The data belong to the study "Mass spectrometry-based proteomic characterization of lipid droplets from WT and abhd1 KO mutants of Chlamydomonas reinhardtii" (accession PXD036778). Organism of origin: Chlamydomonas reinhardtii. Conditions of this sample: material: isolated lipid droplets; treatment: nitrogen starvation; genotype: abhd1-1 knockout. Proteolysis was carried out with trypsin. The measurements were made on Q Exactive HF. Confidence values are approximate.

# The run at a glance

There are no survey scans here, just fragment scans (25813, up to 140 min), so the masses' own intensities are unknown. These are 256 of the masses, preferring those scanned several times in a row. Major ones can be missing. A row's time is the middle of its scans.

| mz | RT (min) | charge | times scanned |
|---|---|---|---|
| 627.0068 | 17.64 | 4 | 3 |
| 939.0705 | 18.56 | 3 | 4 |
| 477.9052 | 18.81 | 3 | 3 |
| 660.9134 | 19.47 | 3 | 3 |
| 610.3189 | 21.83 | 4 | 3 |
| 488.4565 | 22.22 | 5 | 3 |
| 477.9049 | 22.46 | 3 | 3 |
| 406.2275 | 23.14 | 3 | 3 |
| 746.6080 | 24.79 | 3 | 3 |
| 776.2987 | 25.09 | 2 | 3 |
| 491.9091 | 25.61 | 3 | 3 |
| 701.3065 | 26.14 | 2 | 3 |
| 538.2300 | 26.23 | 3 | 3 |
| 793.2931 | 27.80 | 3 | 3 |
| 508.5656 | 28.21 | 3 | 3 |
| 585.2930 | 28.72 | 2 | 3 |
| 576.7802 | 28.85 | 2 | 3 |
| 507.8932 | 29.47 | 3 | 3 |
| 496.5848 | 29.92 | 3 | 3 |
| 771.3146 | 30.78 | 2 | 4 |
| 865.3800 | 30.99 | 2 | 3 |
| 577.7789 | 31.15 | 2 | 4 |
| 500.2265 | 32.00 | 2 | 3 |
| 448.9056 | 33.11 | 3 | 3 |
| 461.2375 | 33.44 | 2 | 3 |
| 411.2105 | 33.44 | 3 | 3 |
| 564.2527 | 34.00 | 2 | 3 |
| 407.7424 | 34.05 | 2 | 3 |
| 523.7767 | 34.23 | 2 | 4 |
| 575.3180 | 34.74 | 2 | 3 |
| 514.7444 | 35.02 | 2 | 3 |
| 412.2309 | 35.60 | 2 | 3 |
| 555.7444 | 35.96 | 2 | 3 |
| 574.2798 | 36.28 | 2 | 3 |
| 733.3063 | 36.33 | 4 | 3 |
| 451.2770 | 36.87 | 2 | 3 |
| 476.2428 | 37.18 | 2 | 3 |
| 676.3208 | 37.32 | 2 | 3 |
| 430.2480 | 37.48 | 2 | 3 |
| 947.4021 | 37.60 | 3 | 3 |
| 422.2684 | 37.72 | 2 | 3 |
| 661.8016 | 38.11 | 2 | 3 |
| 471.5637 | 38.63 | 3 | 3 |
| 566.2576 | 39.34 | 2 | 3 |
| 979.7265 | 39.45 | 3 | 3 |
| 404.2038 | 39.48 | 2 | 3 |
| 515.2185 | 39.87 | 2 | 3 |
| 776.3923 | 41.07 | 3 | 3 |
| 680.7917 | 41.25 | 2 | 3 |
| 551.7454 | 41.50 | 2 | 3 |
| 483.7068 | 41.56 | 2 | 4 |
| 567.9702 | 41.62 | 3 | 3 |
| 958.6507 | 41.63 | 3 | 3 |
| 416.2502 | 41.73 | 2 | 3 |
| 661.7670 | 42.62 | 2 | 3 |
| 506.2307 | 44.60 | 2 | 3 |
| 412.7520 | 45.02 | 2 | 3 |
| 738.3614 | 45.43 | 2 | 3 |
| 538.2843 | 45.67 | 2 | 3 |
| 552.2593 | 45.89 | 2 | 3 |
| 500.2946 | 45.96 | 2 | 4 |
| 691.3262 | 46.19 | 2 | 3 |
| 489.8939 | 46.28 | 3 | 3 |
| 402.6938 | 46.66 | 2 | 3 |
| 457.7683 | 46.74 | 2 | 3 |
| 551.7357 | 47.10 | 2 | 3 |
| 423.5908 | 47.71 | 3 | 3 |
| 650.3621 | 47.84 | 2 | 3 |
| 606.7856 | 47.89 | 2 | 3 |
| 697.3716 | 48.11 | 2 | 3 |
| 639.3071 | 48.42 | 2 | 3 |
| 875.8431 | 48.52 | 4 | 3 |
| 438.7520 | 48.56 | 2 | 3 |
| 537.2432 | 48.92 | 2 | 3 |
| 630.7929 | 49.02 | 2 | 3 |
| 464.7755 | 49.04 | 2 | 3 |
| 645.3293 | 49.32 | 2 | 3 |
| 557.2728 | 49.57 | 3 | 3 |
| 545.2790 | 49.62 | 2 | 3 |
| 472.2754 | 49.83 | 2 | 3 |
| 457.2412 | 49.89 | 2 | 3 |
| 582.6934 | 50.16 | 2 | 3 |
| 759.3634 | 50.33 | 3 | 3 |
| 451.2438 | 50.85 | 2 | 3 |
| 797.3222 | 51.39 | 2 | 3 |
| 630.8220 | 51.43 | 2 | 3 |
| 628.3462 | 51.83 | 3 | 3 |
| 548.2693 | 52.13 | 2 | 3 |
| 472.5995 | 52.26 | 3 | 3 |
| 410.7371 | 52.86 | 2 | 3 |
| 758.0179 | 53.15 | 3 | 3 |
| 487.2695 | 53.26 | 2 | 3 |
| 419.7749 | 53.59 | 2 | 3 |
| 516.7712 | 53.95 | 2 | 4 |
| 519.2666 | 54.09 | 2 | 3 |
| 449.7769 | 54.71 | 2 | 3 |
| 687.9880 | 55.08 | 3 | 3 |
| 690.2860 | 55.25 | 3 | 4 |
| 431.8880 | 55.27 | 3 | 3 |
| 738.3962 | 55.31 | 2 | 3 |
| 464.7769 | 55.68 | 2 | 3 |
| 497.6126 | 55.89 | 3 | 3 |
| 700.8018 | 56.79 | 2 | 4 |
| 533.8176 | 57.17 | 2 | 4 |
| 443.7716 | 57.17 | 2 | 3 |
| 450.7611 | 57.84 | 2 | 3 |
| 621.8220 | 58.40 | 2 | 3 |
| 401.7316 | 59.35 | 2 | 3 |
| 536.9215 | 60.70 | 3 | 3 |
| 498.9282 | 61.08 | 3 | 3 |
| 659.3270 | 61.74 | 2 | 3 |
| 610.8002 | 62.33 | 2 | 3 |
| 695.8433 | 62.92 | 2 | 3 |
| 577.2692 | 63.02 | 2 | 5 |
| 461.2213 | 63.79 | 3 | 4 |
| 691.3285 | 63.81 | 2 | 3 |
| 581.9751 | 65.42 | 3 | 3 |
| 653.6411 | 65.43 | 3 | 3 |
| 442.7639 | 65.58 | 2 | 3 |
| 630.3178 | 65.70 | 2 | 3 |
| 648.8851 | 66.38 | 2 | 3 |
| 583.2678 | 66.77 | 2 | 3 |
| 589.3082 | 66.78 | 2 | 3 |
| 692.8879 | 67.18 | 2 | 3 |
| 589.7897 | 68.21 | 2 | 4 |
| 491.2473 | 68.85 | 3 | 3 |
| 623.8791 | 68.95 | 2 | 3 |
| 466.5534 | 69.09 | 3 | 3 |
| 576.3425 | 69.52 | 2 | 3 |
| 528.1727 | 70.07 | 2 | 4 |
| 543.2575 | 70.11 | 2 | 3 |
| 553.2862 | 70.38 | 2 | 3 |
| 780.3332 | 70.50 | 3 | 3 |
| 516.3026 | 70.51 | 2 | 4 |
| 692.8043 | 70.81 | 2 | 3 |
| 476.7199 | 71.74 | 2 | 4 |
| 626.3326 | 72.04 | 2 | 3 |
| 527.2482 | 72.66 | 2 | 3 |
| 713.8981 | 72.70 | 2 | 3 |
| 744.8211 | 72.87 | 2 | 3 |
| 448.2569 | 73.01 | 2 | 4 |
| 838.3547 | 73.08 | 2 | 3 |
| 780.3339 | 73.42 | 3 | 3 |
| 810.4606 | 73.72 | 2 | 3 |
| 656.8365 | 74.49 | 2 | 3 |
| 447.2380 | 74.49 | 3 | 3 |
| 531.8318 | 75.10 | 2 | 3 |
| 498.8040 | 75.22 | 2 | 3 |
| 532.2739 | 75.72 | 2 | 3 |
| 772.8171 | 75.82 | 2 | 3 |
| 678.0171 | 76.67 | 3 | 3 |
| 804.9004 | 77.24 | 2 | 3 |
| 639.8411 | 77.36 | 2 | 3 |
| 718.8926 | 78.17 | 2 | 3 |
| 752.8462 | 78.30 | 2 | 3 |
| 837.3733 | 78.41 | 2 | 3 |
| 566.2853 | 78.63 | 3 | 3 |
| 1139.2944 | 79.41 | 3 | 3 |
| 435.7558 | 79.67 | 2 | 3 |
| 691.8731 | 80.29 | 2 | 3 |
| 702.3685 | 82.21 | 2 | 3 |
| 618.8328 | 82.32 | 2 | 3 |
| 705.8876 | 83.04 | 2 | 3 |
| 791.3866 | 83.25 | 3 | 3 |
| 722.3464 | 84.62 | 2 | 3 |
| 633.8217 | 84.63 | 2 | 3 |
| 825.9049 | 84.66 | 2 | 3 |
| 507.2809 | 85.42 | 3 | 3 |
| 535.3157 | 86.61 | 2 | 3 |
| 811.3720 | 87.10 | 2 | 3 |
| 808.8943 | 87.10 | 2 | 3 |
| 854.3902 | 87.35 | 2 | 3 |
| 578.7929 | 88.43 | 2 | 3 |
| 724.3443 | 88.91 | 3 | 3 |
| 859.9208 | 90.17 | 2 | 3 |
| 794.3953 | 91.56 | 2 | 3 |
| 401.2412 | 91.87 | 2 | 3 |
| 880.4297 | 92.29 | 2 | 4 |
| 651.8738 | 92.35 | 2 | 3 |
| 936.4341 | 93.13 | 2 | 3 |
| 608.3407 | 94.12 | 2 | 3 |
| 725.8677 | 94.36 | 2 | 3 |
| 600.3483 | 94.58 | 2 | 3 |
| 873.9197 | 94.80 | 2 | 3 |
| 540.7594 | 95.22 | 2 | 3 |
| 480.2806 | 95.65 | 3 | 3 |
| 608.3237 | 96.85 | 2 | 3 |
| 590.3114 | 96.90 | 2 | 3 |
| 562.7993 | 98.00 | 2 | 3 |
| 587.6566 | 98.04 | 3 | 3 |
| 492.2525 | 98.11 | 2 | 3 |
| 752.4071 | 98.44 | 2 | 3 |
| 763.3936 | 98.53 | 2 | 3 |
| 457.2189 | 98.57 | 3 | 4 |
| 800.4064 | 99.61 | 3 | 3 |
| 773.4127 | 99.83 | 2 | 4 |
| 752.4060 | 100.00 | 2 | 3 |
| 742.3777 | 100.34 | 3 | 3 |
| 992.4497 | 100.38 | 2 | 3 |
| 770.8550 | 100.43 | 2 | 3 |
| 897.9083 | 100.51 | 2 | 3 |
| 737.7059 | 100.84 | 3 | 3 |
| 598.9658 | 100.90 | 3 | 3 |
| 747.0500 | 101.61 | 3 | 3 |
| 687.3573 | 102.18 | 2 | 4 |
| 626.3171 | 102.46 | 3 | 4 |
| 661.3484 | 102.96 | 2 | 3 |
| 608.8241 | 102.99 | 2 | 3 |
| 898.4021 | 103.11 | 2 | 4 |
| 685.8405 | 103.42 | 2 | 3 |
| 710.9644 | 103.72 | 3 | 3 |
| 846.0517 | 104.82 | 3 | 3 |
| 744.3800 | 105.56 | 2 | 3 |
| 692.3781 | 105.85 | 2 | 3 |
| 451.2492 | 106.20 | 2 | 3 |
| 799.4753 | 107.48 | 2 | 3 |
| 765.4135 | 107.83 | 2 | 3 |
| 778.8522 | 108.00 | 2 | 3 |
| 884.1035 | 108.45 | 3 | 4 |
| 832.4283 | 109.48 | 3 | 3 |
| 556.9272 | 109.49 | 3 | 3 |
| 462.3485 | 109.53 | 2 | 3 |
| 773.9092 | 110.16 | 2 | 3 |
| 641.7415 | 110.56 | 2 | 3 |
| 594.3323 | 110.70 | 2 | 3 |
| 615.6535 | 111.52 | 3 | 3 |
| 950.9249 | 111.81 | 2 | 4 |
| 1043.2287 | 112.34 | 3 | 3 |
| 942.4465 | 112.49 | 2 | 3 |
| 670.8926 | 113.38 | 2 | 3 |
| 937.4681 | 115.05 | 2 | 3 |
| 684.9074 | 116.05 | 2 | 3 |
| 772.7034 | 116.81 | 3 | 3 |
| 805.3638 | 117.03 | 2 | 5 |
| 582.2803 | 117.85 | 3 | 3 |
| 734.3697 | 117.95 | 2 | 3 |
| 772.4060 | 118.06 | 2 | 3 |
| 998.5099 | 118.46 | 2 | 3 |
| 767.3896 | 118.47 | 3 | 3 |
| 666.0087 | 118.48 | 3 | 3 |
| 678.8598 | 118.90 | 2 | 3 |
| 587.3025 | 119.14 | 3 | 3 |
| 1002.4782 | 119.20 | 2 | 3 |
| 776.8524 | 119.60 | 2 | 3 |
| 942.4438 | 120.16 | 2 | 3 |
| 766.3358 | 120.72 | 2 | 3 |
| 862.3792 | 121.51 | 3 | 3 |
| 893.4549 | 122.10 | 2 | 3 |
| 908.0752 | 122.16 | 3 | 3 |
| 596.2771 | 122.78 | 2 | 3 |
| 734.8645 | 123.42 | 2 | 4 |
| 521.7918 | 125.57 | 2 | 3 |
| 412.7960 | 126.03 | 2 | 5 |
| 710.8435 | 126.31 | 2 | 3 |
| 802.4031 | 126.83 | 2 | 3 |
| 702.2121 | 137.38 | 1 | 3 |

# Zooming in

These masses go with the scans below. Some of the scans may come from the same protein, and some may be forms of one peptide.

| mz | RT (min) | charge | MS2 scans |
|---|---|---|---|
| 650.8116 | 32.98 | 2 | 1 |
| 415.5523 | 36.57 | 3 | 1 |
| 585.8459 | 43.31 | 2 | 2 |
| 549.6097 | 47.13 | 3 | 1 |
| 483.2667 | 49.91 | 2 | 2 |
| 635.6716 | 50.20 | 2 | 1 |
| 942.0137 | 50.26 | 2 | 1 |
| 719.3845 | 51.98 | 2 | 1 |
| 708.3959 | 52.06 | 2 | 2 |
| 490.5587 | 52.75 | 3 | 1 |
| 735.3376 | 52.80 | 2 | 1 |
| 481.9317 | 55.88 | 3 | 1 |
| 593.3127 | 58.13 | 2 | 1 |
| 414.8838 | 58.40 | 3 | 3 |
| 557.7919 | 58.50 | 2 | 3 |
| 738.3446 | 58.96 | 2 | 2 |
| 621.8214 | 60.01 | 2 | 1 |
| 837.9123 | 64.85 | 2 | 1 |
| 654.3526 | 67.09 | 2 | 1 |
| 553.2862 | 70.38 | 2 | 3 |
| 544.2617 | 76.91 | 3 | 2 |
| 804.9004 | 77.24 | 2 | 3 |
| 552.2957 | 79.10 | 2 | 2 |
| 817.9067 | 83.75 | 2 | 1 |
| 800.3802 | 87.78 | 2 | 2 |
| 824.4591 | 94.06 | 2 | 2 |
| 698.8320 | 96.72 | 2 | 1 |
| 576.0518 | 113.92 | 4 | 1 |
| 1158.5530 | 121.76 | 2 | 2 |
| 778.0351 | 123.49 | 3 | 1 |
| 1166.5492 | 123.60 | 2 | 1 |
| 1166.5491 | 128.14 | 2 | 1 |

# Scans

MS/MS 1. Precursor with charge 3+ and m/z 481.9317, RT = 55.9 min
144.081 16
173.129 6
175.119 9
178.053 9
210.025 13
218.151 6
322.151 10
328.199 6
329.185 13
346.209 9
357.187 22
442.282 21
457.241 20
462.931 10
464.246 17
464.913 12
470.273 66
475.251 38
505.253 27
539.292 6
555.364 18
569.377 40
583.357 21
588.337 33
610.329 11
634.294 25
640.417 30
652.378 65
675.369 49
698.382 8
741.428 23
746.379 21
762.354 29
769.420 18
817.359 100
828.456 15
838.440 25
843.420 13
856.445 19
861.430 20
Matched peaks: y2 at 218.151, y3 at 346.209, y4 at 475.251, y5 at 588.337, y6 at 675.369, y8 at 861.430, b3 at 357.187, b4 at 470.273, b5 at 583.357, b6 at 698.382, b7 at 769.420, b8 at 856.445, y3-H2O at 328.199, y3-NH3 at 329.185, y4-H2O at 457.241, y8-H2O at 843.420, b8-H2O at 838.440, a5 at 555.364, a7 at 741.428, a8 at 828.456
Proposed sequence: ARELLS[+27.9949]ASLEQAK, 90%
Source protein: Uncharacterized protein (CHLRE_09g405500v5, A0A2K3DF70)

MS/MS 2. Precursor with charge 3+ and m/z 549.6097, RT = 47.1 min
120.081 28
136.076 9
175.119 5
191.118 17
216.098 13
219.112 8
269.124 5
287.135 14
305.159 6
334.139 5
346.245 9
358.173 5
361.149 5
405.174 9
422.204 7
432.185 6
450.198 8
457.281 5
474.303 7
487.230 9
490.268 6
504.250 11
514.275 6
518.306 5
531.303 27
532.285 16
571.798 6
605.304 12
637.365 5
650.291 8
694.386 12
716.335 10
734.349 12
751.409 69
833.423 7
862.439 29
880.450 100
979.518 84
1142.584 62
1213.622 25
Matched peaks: y3 at 346.245, y4 at 474.303, y5 at 637.365, y6 at 694.386, y7 at 751.409, y8 at 880.450, y9 at 979.518, y9++ at 490.268, y10 at 1142.584, y10++ at 571.798, y11 at 1213.622, b2 at 219.112, y4-NH3 at 457.281, y8-H2O at 862.439, b6-H2O at 487.230, b7-H2O at 650.291, a2 at 191.118, ASG internal at 216.098, ASGA internal at 287.135, imm(F) at 120.081, imm(Y) at 136.076
Proposed sequence: FASGAAYVEGGYQKAK, 99%
Source protein: Uncharacterized protein (CHLRE_09g405500v5, A0A2K3DF70)

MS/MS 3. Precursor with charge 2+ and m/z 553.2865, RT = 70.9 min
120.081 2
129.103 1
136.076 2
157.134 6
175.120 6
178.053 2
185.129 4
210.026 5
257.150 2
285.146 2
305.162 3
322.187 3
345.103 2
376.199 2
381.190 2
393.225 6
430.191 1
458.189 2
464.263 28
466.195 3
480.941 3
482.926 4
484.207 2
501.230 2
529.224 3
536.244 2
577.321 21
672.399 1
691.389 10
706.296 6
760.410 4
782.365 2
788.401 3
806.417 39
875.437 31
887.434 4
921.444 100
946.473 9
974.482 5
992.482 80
Matched peaks: y1 at 175.120, y2 at 322.187, y3 at 393.225, y4 at 464.263, y6 at 691.389, y7 at 806.417, y8 at 921.444, y9 at 992.482, b2 at 185.129, b5 at 529.224, y2-NH3 at 305.162, y3-NH3 at 376.199, y7-H2O at 788.401, a2 at 157.134, a5 at 501.230, DS[+27.9949]N internal at 345.103, DS[+27.9949]NI internal at 458.189, imm(F) at 120.081
Proposed sequence: LADS[+27.9949]NIAAFR, 90%
Source protein: Uncharacterized protein (CHLRE_09g405500v5, A0A2K3DF70)

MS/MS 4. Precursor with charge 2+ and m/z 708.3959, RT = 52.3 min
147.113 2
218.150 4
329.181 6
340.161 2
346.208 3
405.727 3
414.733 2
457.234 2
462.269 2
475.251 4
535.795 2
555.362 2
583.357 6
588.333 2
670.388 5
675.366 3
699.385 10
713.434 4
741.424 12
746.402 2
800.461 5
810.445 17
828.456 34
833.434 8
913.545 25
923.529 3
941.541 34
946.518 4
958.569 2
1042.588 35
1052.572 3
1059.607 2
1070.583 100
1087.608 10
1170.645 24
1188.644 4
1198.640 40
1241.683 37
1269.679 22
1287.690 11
Relative to scan 1, the neutral mass is about 28.00 Da lighter. Recurring here: scan 1's b5, y2, y3, y4, y5 and y6. Shifted by that mass: that scan's b6 to 670.388, b7 to 741.424, b8 to 828.456, y8 to 833.434.
Matched peaks: y1 at 147.113, y2 at 218.150, y3 at 346.208, y4 at 475.251, y5 at 588.333, y6 at 675.366, y7 at 746.402, y8 at 833.434, y9 at 946.518, y10 at 1059.607, y11 at 1188.644, b5 at 583.357, b6 at 670.388, b7 at 741.424, b8 at 828.456, b8++ at 414.733, b9 at 941.541, b10 at 1070.583, b10++ at 535.795, b11 at 1198.640, b12 at 1269.679, y3-NH3 at 329.181, y11-H2O at 1170.645, b3-NH3 at 340.161, b8-H2O at 810.445, b8-H2O++ at 405.727, b9-H2O at 923.529, b9-H2O++ at 462.269, b10-H2O at 1052.572, a5 at 555.362, a7 at 713.434, a8 at 800.461, a9 at 913.545, a10 at 1042.588, a12 at 1241.683, precursor-H2O++ at 699.385
Proposed sequence: ARELLSASLEQAK, 99%
Source protein: Uncharacterized protein (CHLRE_09g405500v5, A0A2K3DF70)

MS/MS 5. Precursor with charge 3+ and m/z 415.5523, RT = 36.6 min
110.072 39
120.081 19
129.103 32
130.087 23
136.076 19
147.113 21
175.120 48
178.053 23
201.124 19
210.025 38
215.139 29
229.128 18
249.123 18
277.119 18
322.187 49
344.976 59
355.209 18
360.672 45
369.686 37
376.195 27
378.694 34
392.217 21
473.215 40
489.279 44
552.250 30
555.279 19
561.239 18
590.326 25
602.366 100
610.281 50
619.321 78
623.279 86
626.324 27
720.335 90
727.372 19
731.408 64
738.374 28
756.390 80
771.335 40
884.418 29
Matched peaks: y1 at 147.113, y3 at 355.209, y5 at 619.321, y6 at 756.390, y6++ at 378.694, b4 at 489.279, b5 at 626.324, b6 at 727.372, y1-H2O at 129.103, y1-NH3 at 130.087, y6-H2O at 738.374, y6-H2O++ at 369.686, a2 at 215.139, HTYA internal at 473.215, imm(H) at 110.072, imm(F) at 120.081, imm(Y) at 136.076
Proposed sequence: LEFVHTYAHK, 98%
Source protein: Uncharacterized protein (CHLRE_09g405500v5, A0A2K3DF70)

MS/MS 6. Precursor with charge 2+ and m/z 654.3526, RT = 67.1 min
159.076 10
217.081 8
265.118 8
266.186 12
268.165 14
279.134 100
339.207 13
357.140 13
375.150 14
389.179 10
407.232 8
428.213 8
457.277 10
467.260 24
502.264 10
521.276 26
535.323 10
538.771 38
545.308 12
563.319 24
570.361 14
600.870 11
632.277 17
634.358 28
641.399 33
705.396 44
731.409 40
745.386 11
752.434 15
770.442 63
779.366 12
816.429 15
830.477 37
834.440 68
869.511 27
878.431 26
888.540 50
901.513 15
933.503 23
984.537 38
Matched peaks: y2 at 279.134, y7 at 745.386, b5 at 563.319, b7 at 731.409, b8 at 830.477, b9 at 901.513, y3-H2O at 389.179, b5-H2O at 545.308, b8-NH3++ at 407.232, a5 at 535.323, VPA internal at 268.165, PAVAQ internal at 467.260
Proposed sequence: AKTYVPAVAQPY, 90%
Source protein: Uncharacterized protein (CHLRE_09g405500v5, A0A2K3DF70)

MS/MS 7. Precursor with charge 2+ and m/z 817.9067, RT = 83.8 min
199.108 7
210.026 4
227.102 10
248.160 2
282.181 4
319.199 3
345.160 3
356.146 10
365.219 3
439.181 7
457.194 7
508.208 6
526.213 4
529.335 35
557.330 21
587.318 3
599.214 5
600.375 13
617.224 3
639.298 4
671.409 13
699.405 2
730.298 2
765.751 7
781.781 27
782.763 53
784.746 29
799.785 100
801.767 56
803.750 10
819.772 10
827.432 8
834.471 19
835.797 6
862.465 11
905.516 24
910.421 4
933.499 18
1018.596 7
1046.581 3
Matched peaks: y2 at 248.160, y3 at 319.199, y5 at 529.335, y6 at 600.375, y7 at 671.409, y8 at 834.471, y9 at 905.516, y10 at 1018.596, b2 at 227.102, b3 at 356.146, b4 at 457.194, b5 at 617.224, b4-H2O at 439.181, b5-H2O at 599.214, a2 at 199.108, APL internal at 282.181, C[+57.0215]LA internal at 345.160
Proposed sequence: [+26.0157]-AEETC[+57.0215]LAYAAPLATK, 90%
Source protein: Uncharacterized protein (CHLRE_09g405500v5, A0A2K3DF70)

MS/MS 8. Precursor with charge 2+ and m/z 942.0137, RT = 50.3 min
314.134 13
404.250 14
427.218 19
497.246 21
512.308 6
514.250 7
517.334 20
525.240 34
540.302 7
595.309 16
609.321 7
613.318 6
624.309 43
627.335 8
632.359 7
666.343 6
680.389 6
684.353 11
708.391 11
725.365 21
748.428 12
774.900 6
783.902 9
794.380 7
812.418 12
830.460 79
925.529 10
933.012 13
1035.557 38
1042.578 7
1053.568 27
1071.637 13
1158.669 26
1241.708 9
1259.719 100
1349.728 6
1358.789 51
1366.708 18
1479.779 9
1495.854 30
Matched peaks: y4 at 404.250, y5 at 517.334, y6 at 632.359, y8 at 830.460, y10 at 1071.637, y11 at 1158.669, y12 at 1259.719, y13 at 1358.789, y14 at 1495.854, y14++ at 748.428, b5 at 525.240, b6 at 624.309, b10 at 1053.568, b14 at 1479.779, b15++ at 783.902, y9-H2O at 925.529, y12-H2O at 1241.708, b8-H2O at 794.380, b10-H2O at 1035.557, b15-H2O++ at 774.900, a5 at 497.246, precursor-H2O++ at 933.012, PTD internal at 314.134, LPTD internal at 427.218, PTDLS internal at 514.250, PTDLSV internal at 613.318
Proposed sequence: STAQHVTSKLPTDLSVAK, 99%
Source protein: Uncharacterized protein (CHLRE_09g405500v5, A0A2K3DF70)

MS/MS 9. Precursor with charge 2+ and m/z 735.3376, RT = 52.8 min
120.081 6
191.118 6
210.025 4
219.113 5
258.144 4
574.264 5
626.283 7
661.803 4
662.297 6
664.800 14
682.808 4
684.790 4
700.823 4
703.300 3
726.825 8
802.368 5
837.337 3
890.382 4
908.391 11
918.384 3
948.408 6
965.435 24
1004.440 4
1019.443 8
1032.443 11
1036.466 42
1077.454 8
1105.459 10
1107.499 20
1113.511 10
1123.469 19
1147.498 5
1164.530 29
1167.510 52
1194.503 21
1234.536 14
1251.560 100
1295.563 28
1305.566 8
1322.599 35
Compared with scan 2, this peptide measures about 177.15 Da lighter. Shared peaks include that scan's b2. Moved by the same mass: scan 2's y8 to 703.300 (y6 here), y9 to 802.368 (y7 here), y10 to 965.435 (y8 here), y11 to 1036.466 (y9 here).
Matched peaks: y6 at 703.300, y7 at 802.368, y8 at 965.435, y9 at 1036.466, y10 at 1107.499, y11 at 1164.530, y12 at 1251.560, y12++ at 626.283, y13 at 1322.599, y13++ at 661.803, b2 at 219.113, b9 at 918.384, b11 at 1032.443, y2-NH3 at 258.144, y8-NH3 at 948.408, y9-NH3 at 1019.443, y11-NH3 at 1147.498, y12-NH3 at 1234.536, a2 at 191.118, a11 at 1004.440, precursor-NH3++ at 726.825, imm(F) at 120.081
Proposed sequence: FASGAAYVEGGYQK with a sodium ion in place of a proton (+21.982 Da); the site is not settled, 90%
Source protein: Uncharacterized protein (CHLRE_09g405500v5, A0A2K3DF70)

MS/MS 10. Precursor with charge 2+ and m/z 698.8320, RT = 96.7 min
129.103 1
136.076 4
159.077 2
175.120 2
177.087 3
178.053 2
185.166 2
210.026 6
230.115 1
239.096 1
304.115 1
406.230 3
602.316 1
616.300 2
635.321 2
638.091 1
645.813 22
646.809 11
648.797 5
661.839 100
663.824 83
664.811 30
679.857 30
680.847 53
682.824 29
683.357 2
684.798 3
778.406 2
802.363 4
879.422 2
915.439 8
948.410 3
Matched peaks: y2 at 177.087, b3 at 304.115, b6 at 616.300, b8 at 802.363, b9 at 915.439, y2-H2O at 159.077, y3-H2O at 230.115, imm(Y) at 136.076
Proposed sequence: STDAQLDALYAASA, 90%
Source protein: Uncharacterized protein (CHLRE_09g405500v5, A0A2K3DF70)

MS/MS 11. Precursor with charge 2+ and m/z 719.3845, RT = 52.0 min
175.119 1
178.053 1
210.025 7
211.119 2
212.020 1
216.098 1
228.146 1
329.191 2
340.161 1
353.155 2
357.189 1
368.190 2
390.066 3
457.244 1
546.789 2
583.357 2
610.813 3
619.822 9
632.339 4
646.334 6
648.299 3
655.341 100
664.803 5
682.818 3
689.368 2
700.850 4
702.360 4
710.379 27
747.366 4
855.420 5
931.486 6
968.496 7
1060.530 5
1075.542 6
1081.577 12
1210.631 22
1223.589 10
Compared with scan 4, this peptide measures about 21.98 Da heavier. Shared peaks include that scan's b5. Moved by the same mass, divided by the ion's charge: that scan's b10++ to 546.789, y8 to 855.420, y9 to 968.496, y10 to 1081.577, y11 to 1210.631.
Matched peaks: y8 at 855.420, y9 at 968.496, y10 at 1081.577, y11 at 1210.631, b2 at 228.146, b3 at 357.189, b5 at 583.357, b10++ at 546.789, b11++ at 610.813, b12++ at 646.334, b2-NH3 at 211.119, b3-NH3 at 340.161, b10-NH3 at 1075.542, a3 at 329.191, precursor-H2O++ at 710.379
Proposed sequence: ARELLSASLEQAK with a sodium ion in place of a proton (+21.982 Da); the site is not settled, 90%
Source protein: Uncharacterized protein (CHLRE_09g405500v5, A0A2K3DF70)

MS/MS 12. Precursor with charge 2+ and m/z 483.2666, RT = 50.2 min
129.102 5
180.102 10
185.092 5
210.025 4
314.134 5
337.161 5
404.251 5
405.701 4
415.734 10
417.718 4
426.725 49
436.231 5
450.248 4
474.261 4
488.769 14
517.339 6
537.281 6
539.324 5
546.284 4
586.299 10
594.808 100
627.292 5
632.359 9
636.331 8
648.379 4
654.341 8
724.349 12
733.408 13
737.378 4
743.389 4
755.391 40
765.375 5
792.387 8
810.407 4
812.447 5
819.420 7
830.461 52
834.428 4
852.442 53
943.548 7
Matched peaks: y4 at 404.251, y6 at 654.341, y7 at 755.391, y8 at 852.442, y8++ at 426.725, b8 at 819.420, y1-H2O at 129.102, y6-H2O at 636.331, y7-H2O at 737.378, y8-H2O at 834.428, y8-H2O++ at 417.718, precursor-H2O++ at 474.261
Proposed sequence: LPTDLSVAK and a sodium ion in place of a proton (+21.982 Da), position not fixed by the fragments, 90%
Source protein: Uncharacterized protein (CHLRE_09g405500v5, A0A2K3DF70)

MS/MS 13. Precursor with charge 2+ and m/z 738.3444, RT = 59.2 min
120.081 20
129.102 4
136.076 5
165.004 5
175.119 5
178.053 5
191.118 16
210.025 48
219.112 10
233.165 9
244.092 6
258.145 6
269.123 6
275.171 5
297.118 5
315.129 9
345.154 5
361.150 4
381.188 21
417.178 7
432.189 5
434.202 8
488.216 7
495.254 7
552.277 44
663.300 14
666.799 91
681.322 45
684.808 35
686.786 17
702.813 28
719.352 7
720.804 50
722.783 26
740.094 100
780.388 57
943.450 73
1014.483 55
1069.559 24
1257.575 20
Matched peaks: y2 at 275.171, y4 at 495.254, y5 at 552.277, y6 at 681.322, y7 at 780.388, y8 at 943.450, y9 at 1014.483, y12 at 1257.575, b2 at 219.112, y1-H2O at 129.102, y2-NH3 at 258.145, a2 at 191.118, AS[+27.9949]G internal at 244.092, AS[+27.9949]GA internal at 315.129, imm(F) at 120.081, imm(Y) at 136.076
Proposed sequence: FAS[+27.9949]GAAYVEGGYQK, 75%; none of these, 25%
Source protein: Uncharacterized protein (CHLRE_09g405500v5, A0A2K3DF70), if the peptide is right

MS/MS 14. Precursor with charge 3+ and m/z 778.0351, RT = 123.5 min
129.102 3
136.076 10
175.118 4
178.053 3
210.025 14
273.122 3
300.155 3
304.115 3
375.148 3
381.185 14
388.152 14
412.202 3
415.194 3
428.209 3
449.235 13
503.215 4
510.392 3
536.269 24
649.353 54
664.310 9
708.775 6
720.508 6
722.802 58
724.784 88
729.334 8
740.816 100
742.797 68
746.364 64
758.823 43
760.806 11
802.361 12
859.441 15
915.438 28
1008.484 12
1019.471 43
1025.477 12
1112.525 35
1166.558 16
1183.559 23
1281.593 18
Against scan 10, this peptide measures about 935.43 Da heavier. Recurring here: scan 10's b3, b8 and b9. Moved by the same mass: that scan's y2 to 1112.525 (y10 here).
Matched peaks: y4 at 449.235, y5 at 536.269, y6 at 649.353, y9 at 1025.477, y10 at 1112.525, y11 at 1183.559, b3 at 304.115, b4 at 375.148, b5 at 503.215, b8 at 802.361, b9 at 915.438, y1-H2O at 129.102, precursor++ at 1166.558, LDA internal at 300.155, imm(Y) at 136.076
Proposed sequence: STDAQLDALYAASASW[+31.9898]LSSSQK, 85%; none of these, 15%
Source protein: Uncharacterized protein (CHLRE_09g405500v5, A0A2K3DF70)

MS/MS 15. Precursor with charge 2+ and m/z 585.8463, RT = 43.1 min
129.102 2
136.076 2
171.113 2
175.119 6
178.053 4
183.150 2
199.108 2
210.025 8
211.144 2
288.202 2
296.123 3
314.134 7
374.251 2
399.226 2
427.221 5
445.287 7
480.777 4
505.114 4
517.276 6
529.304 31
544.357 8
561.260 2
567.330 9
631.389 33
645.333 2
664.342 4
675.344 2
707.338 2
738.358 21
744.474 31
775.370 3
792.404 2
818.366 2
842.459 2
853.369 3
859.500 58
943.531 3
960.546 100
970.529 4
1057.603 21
Relative to scan 12, the neutral mass is about 205.16 Da heavier. Shifted by that mass, divided by the ion's charge: that scan's y6 to 859.500 (y8 here), y7 to 960.546 (y9 here), y8 to 1057.603 (y10 here), y8++ to 529.304 (y10++ here).
Matched peaks: y1 at 175.119, y3 at 374.251, y4 at 445.287, y5 at 544.357, y6 at 631.389, y7 at 744.474, y8 at 859.500, y9 at 960.546, y9++ at 480.777, y10 at 1057.603, y10++ at 529.304, b2 at 211.144, b4 at 427.221, a2 at 183.150, a4 at 399.226, VA internal at 171.113, PT internal at 199.108, PTD-H2O internal at 296.123, PTD internal at 314.134
Proposed sequence: LPTDLSVAKAR, 99%
Source protein: Uncharacterized protein (CHLRE_09g405500v5, A0A2K3DF70)

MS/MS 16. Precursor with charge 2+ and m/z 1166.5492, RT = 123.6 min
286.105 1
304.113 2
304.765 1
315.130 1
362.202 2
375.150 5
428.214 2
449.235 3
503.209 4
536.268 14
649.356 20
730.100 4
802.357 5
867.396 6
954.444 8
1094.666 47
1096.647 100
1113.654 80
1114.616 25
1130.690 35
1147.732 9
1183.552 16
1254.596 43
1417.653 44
The same neutral mass as scan 14, in a different charge state and at about the same time. Recurring here: that scan's b3, b4, b5, b8, y4, y5, y6 and y11.
Matched peaks: y3 at 362.202, y4 at 449.235, y5 at 536.268, y6 at 649.356, y8 at 954.444, y11 at 1183.552, y12 at 1254.596, y13 at 1417.653, b3 at 304.113, b4 at 375.150, b5 at 503.209, b8 at 802.357, b3-H2O at 286.105, DAQ internal at 315.130, DAQL internal at 428.214
Proposed sequence: STDAQLDALYAASASW[+31.9898]LSSSQK, 85%; none of these, 15%
Source protein: Uncharacterized protein (CHLRE_09g405500v5, A0A2K3DF70)

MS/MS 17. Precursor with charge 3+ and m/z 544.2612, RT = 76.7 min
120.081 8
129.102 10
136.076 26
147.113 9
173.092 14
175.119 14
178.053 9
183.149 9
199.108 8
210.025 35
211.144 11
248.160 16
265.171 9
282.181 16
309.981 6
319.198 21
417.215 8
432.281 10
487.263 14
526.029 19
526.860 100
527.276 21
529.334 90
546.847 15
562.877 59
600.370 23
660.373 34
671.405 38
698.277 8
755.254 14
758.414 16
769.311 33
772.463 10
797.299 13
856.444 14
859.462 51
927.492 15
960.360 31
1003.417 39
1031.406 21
Matched peaks: nothing assigned
Proposed sequence: unknown

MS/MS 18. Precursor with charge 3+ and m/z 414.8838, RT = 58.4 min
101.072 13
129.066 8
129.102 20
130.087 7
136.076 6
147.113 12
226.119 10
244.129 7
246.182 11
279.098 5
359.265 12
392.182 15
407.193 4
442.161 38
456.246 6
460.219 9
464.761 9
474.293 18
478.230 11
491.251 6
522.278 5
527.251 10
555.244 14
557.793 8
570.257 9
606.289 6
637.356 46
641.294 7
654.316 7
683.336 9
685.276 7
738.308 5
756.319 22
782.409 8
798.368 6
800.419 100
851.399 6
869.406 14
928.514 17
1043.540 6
Matched peaks: y1 at 147.113, y2 at 246.182, y3 at 359.265, y4 at 474.293, y5 at 637.356, y6 at 800.419, y7 at 928.514, y7++ at 464.761, y8 at 1043.540, y8++ at 522.278, y9++ at 557.793, b2 at 129.066, b6 at 606.289, y1-H2O at 129.102, y1-NH3 at 130.087, y6-H2O at 782.409, y7-NH3++ at 456.246, a2 at 101.072, DK internal at 244.129, YD internal at 279.098, YDL internal at 392.182, DKY internal at 407.193, YYD internal at 442.161, ADKY internal at 478.230, YDLV internal at 491.251, YYDL internal at 555.244, DKYY internal at 570.257, imm(Y) at 136.076
Proposed sequence: GAADKYYDLVK, 99%
Source protein: Uncharacterized protein (CHLRE_09g405500v5, A0A2K3DF70)

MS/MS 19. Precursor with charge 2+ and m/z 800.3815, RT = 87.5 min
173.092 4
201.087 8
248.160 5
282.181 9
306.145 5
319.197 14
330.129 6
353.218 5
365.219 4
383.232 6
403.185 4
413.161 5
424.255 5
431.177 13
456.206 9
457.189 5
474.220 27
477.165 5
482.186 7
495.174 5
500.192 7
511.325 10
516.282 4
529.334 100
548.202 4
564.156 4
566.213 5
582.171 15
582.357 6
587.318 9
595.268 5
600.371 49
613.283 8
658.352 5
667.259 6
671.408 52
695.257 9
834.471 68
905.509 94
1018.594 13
Against scan 7, the neutral mass is about 35.05 Da lighter. The peaks in common include that scan's y2, y3, y5, y6, y7, y8, y9 and y10. Shifted by that mass: that scan's b5 to 582.171.
Matched peaks: y2 at 248.160, y3 at 319.197, y5 at 529.334, y6 at 600.371, y7 at 671.408, y8 at 834.471, y9 at 905.509, y10 at 1018.594, b2 at 201.087, b3 at 330.129, b4 at 431.177, b5 at 582.171, b6 at 695.257, y5-H2O at 511.325, y6-H2O at 582.357, b5-H2O at 564.156, a2 at 173.092, a4 at 403.185, a6 at 667.259, APL internal at 282.181, AYA internal at 306.145, AAPL internal at 353.218, PLAT internal at 383.232, ETC[+47.9847]L internal at 495.174
Proposed sequence: AEETC[+47.9847]LAYAAPLATK, 90%
Source protein: Uncharacterized protein (CHLRE_09g405500v5, A0A2K3DF70)

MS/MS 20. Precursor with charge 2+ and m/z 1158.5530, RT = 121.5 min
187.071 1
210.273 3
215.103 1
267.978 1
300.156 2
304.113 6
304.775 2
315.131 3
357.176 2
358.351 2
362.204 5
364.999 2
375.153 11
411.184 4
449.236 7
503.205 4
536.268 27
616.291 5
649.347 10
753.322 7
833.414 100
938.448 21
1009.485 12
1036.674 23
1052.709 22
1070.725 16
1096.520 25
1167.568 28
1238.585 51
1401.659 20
Relative to scan 14, the neutral mass is about 15.99 Da lighter. Recurring here: that scan's b3, b4, b5, y4, y5 and y6. Shifted by that mass: scan 14's y9 to 1009.485, y10 to 1096.520, y11 to 1167.568.
Matched peaks: y3 at 362.204, y4 at 449.236, y5 at 536.268, y6 at 649.347, y8 at 938.448, y9 at 1009.485, y10 at 1096.520, y11 at 1167.568, y12 at 1238.585, y13 at 1401.659, b3 at 304.113, b4 at 375.153, b5 at 503.205, b6 at 616.291, y7-H2O at 833.414, DA internal at 187.071, LDA internal at 300.156, DAQ internal at 315.131, QLD internal at 357.176
Proposed sequence: STDAQLDALYAASASW[+15.9949]LSSSQK, 75%; none of these, 25%
Source protein: Uncharacterized protein (CHLRE_09g405500v5, A0A2K3DF70), if the peptide is right

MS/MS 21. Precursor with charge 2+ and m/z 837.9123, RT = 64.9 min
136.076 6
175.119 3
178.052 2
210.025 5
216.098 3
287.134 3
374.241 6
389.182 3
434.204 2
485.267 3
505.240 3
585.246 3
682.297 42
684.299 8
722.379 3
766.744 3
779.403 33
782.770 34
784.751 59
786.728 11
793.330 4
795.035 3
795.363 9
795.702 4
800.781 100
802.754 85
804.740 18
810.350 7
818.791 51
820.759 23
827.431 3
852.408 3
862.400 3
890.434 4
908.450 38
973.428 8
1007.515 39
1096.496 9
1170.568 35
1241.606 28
Matched peaks: y3 at 374.241, y6 at 722.379, y7 at 779.403, y8 at 908.450, y9 at 1007.515, y10 at 1170.568, y11 at 1241.606, b5 at 434.204, b6 at 505.240, y4-NH3 at 485.267, y8-H2O at 890.434, ASG internal at 216.098, ASGA internal at 287.134, imm(Y) at 136.076
Proposed sequence: FASGAAYVEGGYQK[+27.9949]AK, 25%; FASGAAYVEGGYQKAK[+27.9949], 10%; none of these, 65%
The fragments leave the site open.
Source protein: Uncharacterized protein (CHLRE_09g405500v5, A0A2K3DF70), if the peptide is right

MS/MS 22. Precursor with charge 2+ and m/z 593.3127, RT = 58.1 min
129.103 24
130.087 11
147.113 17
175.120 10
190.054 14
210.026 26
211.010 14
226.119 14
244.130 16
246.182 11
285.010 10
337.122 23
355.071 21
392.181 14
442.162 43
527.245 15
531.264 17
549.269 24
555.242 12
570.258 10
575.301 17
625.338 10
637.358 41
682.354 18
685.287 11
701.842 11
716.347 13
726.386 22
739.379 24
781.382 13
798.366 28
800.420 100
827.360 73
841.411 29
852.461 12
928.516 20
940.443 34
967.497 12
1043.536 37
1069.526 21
Compared with scan 18, the neutral mass is about 57.02 Da lighter. Recurring here: scan 18's y1, y2, y5, y6, y7 and y8. Moved by the same mass: that scan's b6 to 549.269 (b5 here).
Matched peaks: y1 at 147.113, y2 at 246.182, y5 at 637.358, y6 at 800.420, y7 at 928.516, y8 at 1043.536, b5 at 549.269, b7 at 827.360, b8 at 940.443, y1-H2O at 129.103, y1-NH3 at 130.087, DK internal at 244.130, YDL internal at 392.181, YYD internal at 442.162, YYDL internal at 555.242, DKYY internal at 570.258
Proposed sequence: AADKYYDLVK, 99%
Source protein: Uncharacterized protein (CHLRE_09g405500v5, A0A2K3DF70)

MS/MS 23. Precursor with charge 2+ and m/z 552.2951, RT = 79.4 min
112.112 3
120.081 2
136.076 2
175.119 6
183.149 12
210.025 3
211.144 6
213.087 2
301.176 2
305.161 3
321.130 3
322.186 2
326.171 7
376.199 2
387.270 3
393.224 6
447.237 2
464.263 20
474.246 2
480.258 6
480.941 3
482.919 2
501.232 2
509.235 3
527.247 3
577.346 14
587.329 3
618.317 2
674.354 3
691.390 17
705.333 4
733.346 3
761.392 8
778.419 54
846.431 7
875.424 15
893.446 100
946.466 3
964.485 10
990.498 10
Against scan 3, this peptide measures about 1.98 Da lighter. Shared peaks include that scan's y1, y2, y3, y4 and y6. Shifted by that mass: that scan's b5 to 527.247.
Matched peaks: y1 at 175.119, y2 at 322.186, y3 at 393.224, y4 at 464.263, y5 at 577.346, y6 at 691.390, y7 at 778.419, y8 at 893.446, y9 at 964.485, b2 at 211.144, b3 at 326.171, b5 at 527.247, y2-NH3 at 305.161, y3-NH3 at 376.199, y4-NH3 at 447.237, y7-NH3 at 761.392, y9-H2O at 946.466, b5-H2O at 509.235, a1 at 112.112, a2 at 183.149, imm(F) at 120.081
Proposed sequence: [+26.0157]-LADSNIAAFR, 85%; none of these, 15%
Source protein: Uncharacterized protein (CHLRE_09g405500v5, A0A2K3DF70)

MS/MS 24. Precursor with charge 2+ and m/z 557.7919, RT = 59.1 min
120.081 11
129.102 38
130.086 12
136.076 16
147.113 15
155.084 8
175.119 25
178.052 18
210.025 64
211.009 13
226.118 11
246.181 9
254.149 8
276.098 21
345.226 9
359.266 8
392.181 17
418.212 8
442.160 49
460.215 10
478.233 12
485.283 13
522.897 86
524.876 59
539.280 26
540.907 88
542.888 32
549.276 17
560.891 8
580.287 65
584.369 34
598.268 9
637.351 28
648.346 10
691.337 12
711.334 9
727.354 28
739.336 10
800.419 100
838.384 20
Compared with scan 22, this peptide measures about 71.04 Da lighter. Shared peaks include that scan's y1, y2, y5 and y6. Shifted by that mass: scan 22's b5 to 478.233 (b4 here).
Matched peaks: y1 at 147.113, y2 at 246.181, y3 at 359.266, y5 at 637.351, y6 at 800.419, b4 at 478.233, y1-H2O at 129.102, y1-NH3 at 130.086, b4-H2O at 460.215, precursor-NH3++ at 549.276, YDL internal at 392.181, YYD internal at 442.160, imm(Y) at 136.076
Proposed sequence: ADKYYDLVK, 99%
Source protein: Uncharacterized protein (CHLRE_09g405500v5, A0A2K3DF70)

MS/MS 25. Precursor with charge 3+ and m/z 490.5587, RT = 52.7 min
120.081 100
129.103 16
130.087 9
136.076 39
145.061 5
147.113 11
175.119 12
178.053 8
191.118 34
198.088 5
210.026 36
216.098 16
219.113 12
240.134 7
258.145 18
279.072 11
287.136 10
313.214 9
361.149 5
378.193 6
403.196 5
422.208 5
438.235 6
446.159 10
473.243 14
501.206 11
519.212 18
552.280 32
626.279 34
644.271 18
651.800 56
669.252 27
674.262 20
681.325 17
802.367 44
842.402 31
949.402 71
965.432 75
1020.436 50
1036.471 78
The same neutral mass as scan 9, in a different charge state and at about the same time. The peaks in common include scan 9's b2, y7, y8, y9 and y12++.
Matched peaks: y1 at 147.113, y3 at 438.235, y5 at 552.280, y7 at 802.367, y8 at 965.432, y9 at 1036.471, y12++ at 626.279, b2 at 219.113, y1-H2O at 129.103, y1-NH3 at 130.087, y2-NH3 at 258.145, a2 at 191.118, SG internal at 145.061, ASG-H2O internal at 198.088, ASG internal at 216.098, ASGA internal at 287.136, imm(F) at 120.081, imm(Y) at 136.076
Proposed sequence: FASGAAYVEGGYQK with a sodium ion in place of a proton (+21.982 Da); the site is not settled, 90%
Source protein: Uncharacterized protein (CHLRE_09g405500v5, A0A2K3DF70)

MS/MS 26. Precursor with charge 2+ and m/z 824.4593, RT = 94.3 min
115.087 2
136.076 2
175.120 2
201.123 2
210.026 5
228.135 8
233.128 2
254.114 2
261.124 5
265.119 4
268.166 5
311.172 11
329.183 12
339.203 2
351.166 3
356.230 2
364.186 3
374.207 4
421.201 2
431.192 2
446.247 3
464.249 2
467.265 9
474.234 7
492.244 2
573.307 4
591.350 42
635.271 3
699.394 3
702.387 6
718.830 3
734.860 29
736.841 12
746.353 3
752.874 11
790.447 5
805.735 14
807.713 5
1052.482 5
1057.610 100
Matched peaks: y5 at 591.350, y7 at 790.447, y10 at 1057.610, b2 at 228.135, b3 at 329.183, b4 at 492.244, y2-NH3 at 201.123, y6-NH3 at 702.387, b3-H2O at 311.172, b4-H2O at 474.234, b5-H2O at 573.307, a4 at 464.249, PY-CO internal at 233.128, PY internal at 261.124, TY internal at 265.119, VPA internal at 268.166, PAVA internal at 339.203, TYV internal at 364.186, PYI internal at 374.207, PAVAQ internal at 467.265, imm(Y) at 136.076
Proposed sequence: AK[+27.9949]TYVPAVAQPYIAK, 35%; none of these, 65%
Source protein: Uncharacterized protein (CHLRE_09g405500v5, A0A2K3DF70), if the peptide is right

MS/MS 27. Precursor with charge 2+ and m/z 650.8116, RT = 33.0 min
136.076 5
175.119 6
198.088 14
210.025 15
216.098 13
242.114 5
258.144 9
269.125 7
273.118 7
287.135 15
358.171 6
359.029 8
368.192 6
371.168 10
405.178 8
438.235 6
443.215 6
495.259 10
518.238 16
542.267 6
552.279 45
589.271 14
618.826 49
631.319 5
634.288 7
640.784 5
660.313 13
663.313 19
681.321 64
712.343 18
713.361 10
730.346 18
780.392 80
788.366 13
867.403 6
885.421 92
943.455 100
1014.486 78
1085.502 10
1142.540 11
Matched peaks: y3 at 438.235, y4 at 495.259, y5 at 552.279, y6 at 681.321, y7 at 780.392, y8 at 943.455, y9 at 1014.486, y11 at 1142.540, b3 at 216.098, b4 at 287.135, b5 at 358.171, y2-NH3 at 258.144, y6-H2O at 663.313, b3-H2O at 198.088, b4-H2O at 269.125, b9-H2O at 788.366, imm(Y) at 136.076
Proposed sequence: ASGAAYVEGGYQK, 99%
Source protein: Uncharacterized protein (CHLRE_09g405500v5, A0A2K3DF70)

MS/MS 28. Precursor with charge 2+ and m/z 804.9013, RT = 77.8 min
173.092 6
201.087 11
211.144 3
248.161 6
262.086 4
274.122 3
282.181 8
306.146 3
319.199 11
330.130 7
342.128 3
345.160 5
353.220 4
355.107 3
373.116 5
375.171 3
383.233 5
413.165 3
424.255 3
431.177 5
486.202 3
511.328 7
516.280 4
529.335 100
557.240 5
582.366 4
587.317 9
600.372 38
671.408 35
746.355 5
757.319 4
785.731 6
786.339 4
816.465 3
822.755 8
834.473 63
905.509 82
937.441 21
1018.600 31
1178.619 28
Relative to scan 19, the neutral mass is about 9.04 Da heavier. Recurring here: scan 19's y2, y3, y5, y6, y7, y8, y9 and y10.
Matched peaks: y2 at 248.161, y3 at 319.199, y5 at 529.335, y6 at 600.372, y7 at 671.408, y8 at 834.473, y9 at 905.509, y10 at 1018.600, y11 at 1178.619, b2 at 201.087, b3 at 330.130, b4 at 431.177, y5-H2O at 511.328, y6-H2O at 582.366, y8-H2O at 816.465, b4-H2O at 413.165, b7-H2O at 757.319, a2 at 173.092, PL internal at 211.144, TC[+57.0215] internal at 262.086, C[+57.0215]L internal at 274.122, APL internal at 282.181, AYA internal at 306.146, C[+57.0215]LA internal at 345.160, AAPL internal at 353.220, TC[+57.0215]L internal at 375.171
Proposed sequence: AEETC[+57.0215]LAYAAPLATK, 99%
Source protein: Uncharacterized protein (CHLRE_09g405500v5, A0A2K3DF70)

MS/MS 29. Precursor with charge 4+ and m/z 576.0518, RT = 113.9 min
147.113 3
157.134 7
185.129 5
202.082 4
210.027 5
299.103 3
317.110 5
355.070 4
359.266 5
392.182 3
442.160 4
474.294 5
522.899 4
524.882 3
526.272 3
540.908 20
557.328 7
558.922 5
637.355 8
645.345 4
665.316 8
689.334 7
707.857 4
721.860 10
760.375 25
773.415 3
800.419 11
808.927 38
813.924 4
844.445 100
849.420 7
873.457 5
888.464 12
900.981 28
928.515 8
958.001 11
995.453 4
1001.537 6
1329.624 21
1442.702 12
Against scan 18, this peptide measures about 1058.55 Da heavier. Recurring here: that scan's y1, y3, y4, y5, y6 and y7.
Matched peaks: y1 at 147.113, y3 at 359.266, y4 at 474.294, y5 at 637.355, y6 at 800.419, y7 at 928.515, y13++ at 773.415, y14++ at 808.927, y15++ at 844.445, y16++ at 900.981, y17++ at 958.001, b2 at 185.129, a2 at 157.134, SN internal at 202.082, DSN internal at 317.110, YDL internal at 392.182, YYD internal at 442.160
Proposed sequence: LADSNIAAFRGAADKYYDLVK, 99%
Source protein: Uncharacterized protein (CHLRE_09g405500v5, A0A2K3DF70)

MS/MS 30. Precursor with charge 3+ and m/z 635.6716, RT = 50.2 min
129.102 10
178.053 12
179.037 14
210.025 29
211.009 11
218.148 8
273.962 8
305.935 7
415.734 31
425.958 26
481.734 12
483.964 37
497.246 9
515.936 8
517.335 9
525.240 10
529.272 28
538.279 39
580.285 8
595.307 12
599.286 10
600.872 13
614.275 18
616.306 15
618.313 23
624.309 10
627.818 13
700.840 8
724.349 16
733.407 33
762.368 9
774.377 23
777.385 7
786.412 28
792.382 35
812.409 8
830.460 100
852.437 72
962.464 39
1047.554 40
Matched peaks: nothing assigned
Proposed sequence: not identified

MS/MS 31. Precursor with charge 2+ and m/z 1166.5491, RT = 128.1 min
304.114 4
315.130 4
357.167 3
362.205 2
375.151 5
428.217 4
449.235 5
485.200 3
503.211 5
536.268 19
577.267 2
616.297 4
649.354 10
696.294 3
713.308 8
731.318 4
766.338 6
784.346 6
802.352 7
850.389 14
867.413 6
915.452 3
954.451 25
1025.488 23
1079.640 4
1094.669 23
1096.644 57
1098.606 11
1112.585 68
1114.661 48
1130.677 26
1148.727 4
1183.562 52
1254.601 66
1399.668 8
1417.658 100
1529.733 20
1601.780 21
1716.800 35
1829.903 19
Same neutral mass as scan 14, in a different charge state, but 5 min later. Recurring here: that scan's b5, b8, b9, y4, y5, y6, y9 and y11.
Matched peaks: y3 at 362.205, y4 at 449.235, y5 at 536.268, y6 at 649.354, y7 at 867.413, y8 at 954.451, y9 at 1025.488, y11 at 1183.562, y12 at 1254.601, y13 at 1417.658, y15 at 1601.780, y16 at 1716.800, y17 at 1829.903, b3 at 304.114, b4 at 375.151, b5 at 503.211, b6 at 616.297, b7 at 731.318, b8 at 802.352, b9 at 915.452, y7-NH3 at 850.389, y13-H2O at 1399.668, b5-H2O at 485.200, b7-H2O at 713.308, b8-H2O at 784.346, DAQ internal at 315.130, DAQL internal at 428.217
Proposed sequence: STDAQLDALYAASASW[+31.9898]LSSSQK, 90%
Source protein: Uncharacterized protein (CHLRE_09g405500v5, A0A2K3DF70)

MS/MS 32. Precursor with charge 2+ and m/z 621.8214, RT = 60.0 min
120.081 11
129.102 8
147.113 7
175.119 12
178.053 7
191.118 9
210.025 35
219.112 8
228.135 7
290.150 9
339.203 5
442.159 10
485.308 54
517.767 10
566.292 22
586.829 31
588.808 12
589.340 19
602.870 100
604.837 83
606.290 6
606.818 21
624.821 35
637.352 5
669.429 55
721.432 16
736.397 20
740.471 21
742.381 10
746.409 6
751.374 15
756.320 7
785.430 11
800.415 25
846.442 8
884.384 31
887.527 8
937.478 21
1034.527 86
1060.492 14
The same neutral mass as scan 18, in a different charge state, but 2 min later. Recurring here: scan 18's b6, y1, y5 and y6.
Matched peaks: y1 at 147.113, y5 at 637.352, y6 at 800.415, b6 at 606.290, b8 at 884.384, y1-H2O at 129.102
Proposed sequence: GAADKYYDLVK, 90%
Source protein: Uncharacterized protein (CHLRE_09g405500v5, A0A2K3DF70)

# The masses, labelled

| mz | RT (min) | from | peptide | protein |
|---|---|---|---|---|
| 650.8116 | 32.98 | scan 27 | ASGAAYVEGGYQK | Uncharacterized protein (A0A2K3DF70) |
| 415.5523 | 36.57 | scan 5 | LEFVHTYAHK | Uncharacterized protein (A0A2K3DF70) |
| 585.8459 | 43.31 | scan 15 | LPTDLSVAKAR | Uncharacterized protein (A0A2K3DF70) |
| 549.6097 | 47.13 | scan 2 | FASGAAYVEGGYQKAK | Uncharacterized protein (A0A2K3DF70) |
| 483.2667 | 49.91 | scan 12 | LPTDLSVAK, carrying a sodium ion in place of a proton (+21.982 Da) at an undetermined site | Uncharacterized protein (A0A2K3DF70) |
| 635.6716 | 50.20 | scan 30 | not assigned | - |
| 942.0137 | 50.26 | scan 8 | STAQHVTSKLPTDLSVAK | Uncharacterized protein (A0A2K3DF70) |
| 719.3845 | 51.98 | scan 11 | ARELLSASLEQAK, carrying a sodium ion in place of a proton (+21.982 Da) at an undetermined site | Uncharacterized protein (A0A2K3DF70) |
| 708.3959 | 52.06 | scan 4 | ARELLSASLEQAK | Uncharacterized protein (A0A2K3DF70) |
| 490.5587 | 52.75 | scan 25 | FASGAAYVEGGYQK plus a sodium ion in place of a proton (+21.982 Da), site not determined | Uncharacterized protein (A0A2K3DF70) |
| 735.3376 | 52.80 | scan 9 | FASGAAYVEGGYQK and a sodium ion in place of a proton (+21.982 Da), position not fixed by the fragments | Uncharacterized protein (A0A2K3DF70) |
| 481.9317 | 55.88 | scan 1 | ARELLS[+27.9949]ASLEQAK | Uncharacterized protein (A0A2K3DF70) |
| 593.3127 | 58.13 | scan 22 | AADKYYDLVK | Uncharacterized protein (A0A2K3DF70) |
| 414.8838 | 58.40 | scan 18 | GAADKYYDLVK | Uncharacterized protein (A0A2K3DF70) |
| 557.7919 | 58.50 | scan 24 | ADKYYDLVK | Uncharacterized protein (A0A2K3DF70) |
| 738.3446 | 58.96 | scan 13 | FAS[+27.9949]GAAYVEGGYQK (uncertain) | Uncharacterized protein (A0A2K3DF70), if the peptide is right |
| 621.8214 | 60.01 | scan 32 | GAADKYYDLVK | Uncharacterized protein (A0A2K3DF70) |
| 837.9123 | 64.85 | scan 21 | FASGAAYVEGGYQK[+27.9949]AK (only a guess) | Uncharacterized protein (A0A2K3DF70), if the peptide is right |
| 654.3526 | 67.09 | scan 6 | AKTYVPAVAQPY | Uncharacterized protein (A0A2K3DF70) |
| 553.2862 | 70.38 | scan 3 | LADS[+27.9949]NIAAFR | Uncharacterized protein (A0A2K3DF70) |
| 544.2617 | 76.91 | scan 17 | not assigned | - |
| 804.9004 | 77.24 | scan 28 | AEETC[+57.0215]LAYAAPLATK | Uncharacterized protein (A0A2K3DF70) |
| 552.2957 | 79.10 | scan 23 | [+26.0157]-LADSNIAAFR | Uncharacterized protein (A0A2K3DF70) |
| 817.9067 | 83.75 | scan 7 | [+26.0157]-AEETC[+57.0215]LAYAAPLATK | Uncharacterized protein (A0A2K3DF70) |
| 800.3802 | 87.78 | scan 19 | AEETC[+47.9847]LAYAAPLATK | Uncharacterized protein (A0A2K3DF70) |
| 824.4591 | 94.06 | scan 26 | AK[+27.9949]TYVPAVAQPYIAK (only a guess) | Uncharacterized protein (A0A2K3DF70), if the peptide is right |
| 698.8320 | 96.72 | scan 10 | STDAQLDALYAASA | Uncharacterized protein (A0A2K3DF70) |
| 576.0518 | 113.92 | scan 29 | LADSNIAAFRGAADKYYDLVK | Uncharacterized protein (A0A2K3DF70) |
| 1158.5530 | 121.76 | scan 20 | STDAQLDALYAASASW[+15.9949]LSSSQK (uncertain) | Uncharacterized protein (A0A2K3DF70), if the peptide is right |
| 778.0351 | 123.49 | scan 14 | STDAQLDALYAASASW[+31.9898]LSSSQK | Uncharacterized protein (A0A2K3DF70) |
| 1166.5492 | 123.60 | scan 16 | STDAQLDALYAASASW[+31.9898]LSSSQK | Uncharacterized protein (A0A2K3DF70) |
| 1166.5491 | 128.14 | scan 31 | STDAQLDALYAASASW[+31.9898]LSSSQK | Uncharacterized protein (A0A2K3DF70) |

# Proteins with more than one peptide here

- Scans 1, 2, 3, 4, 5, 6, 7, 8, 9, 10, 11, 12, 14, 15, 16, 18, 19, 22, 23, 24, 25, 27, 28, 29, 31 and 32: 17 peptides of Uncharacterized protein (CHLRE_09g405500v5, A0A2K3DF70). These scans cover residues 12-47, 51-65 and 76-149 of its 255 residues. Scans 13, 20, 21 and 26 may belong here too.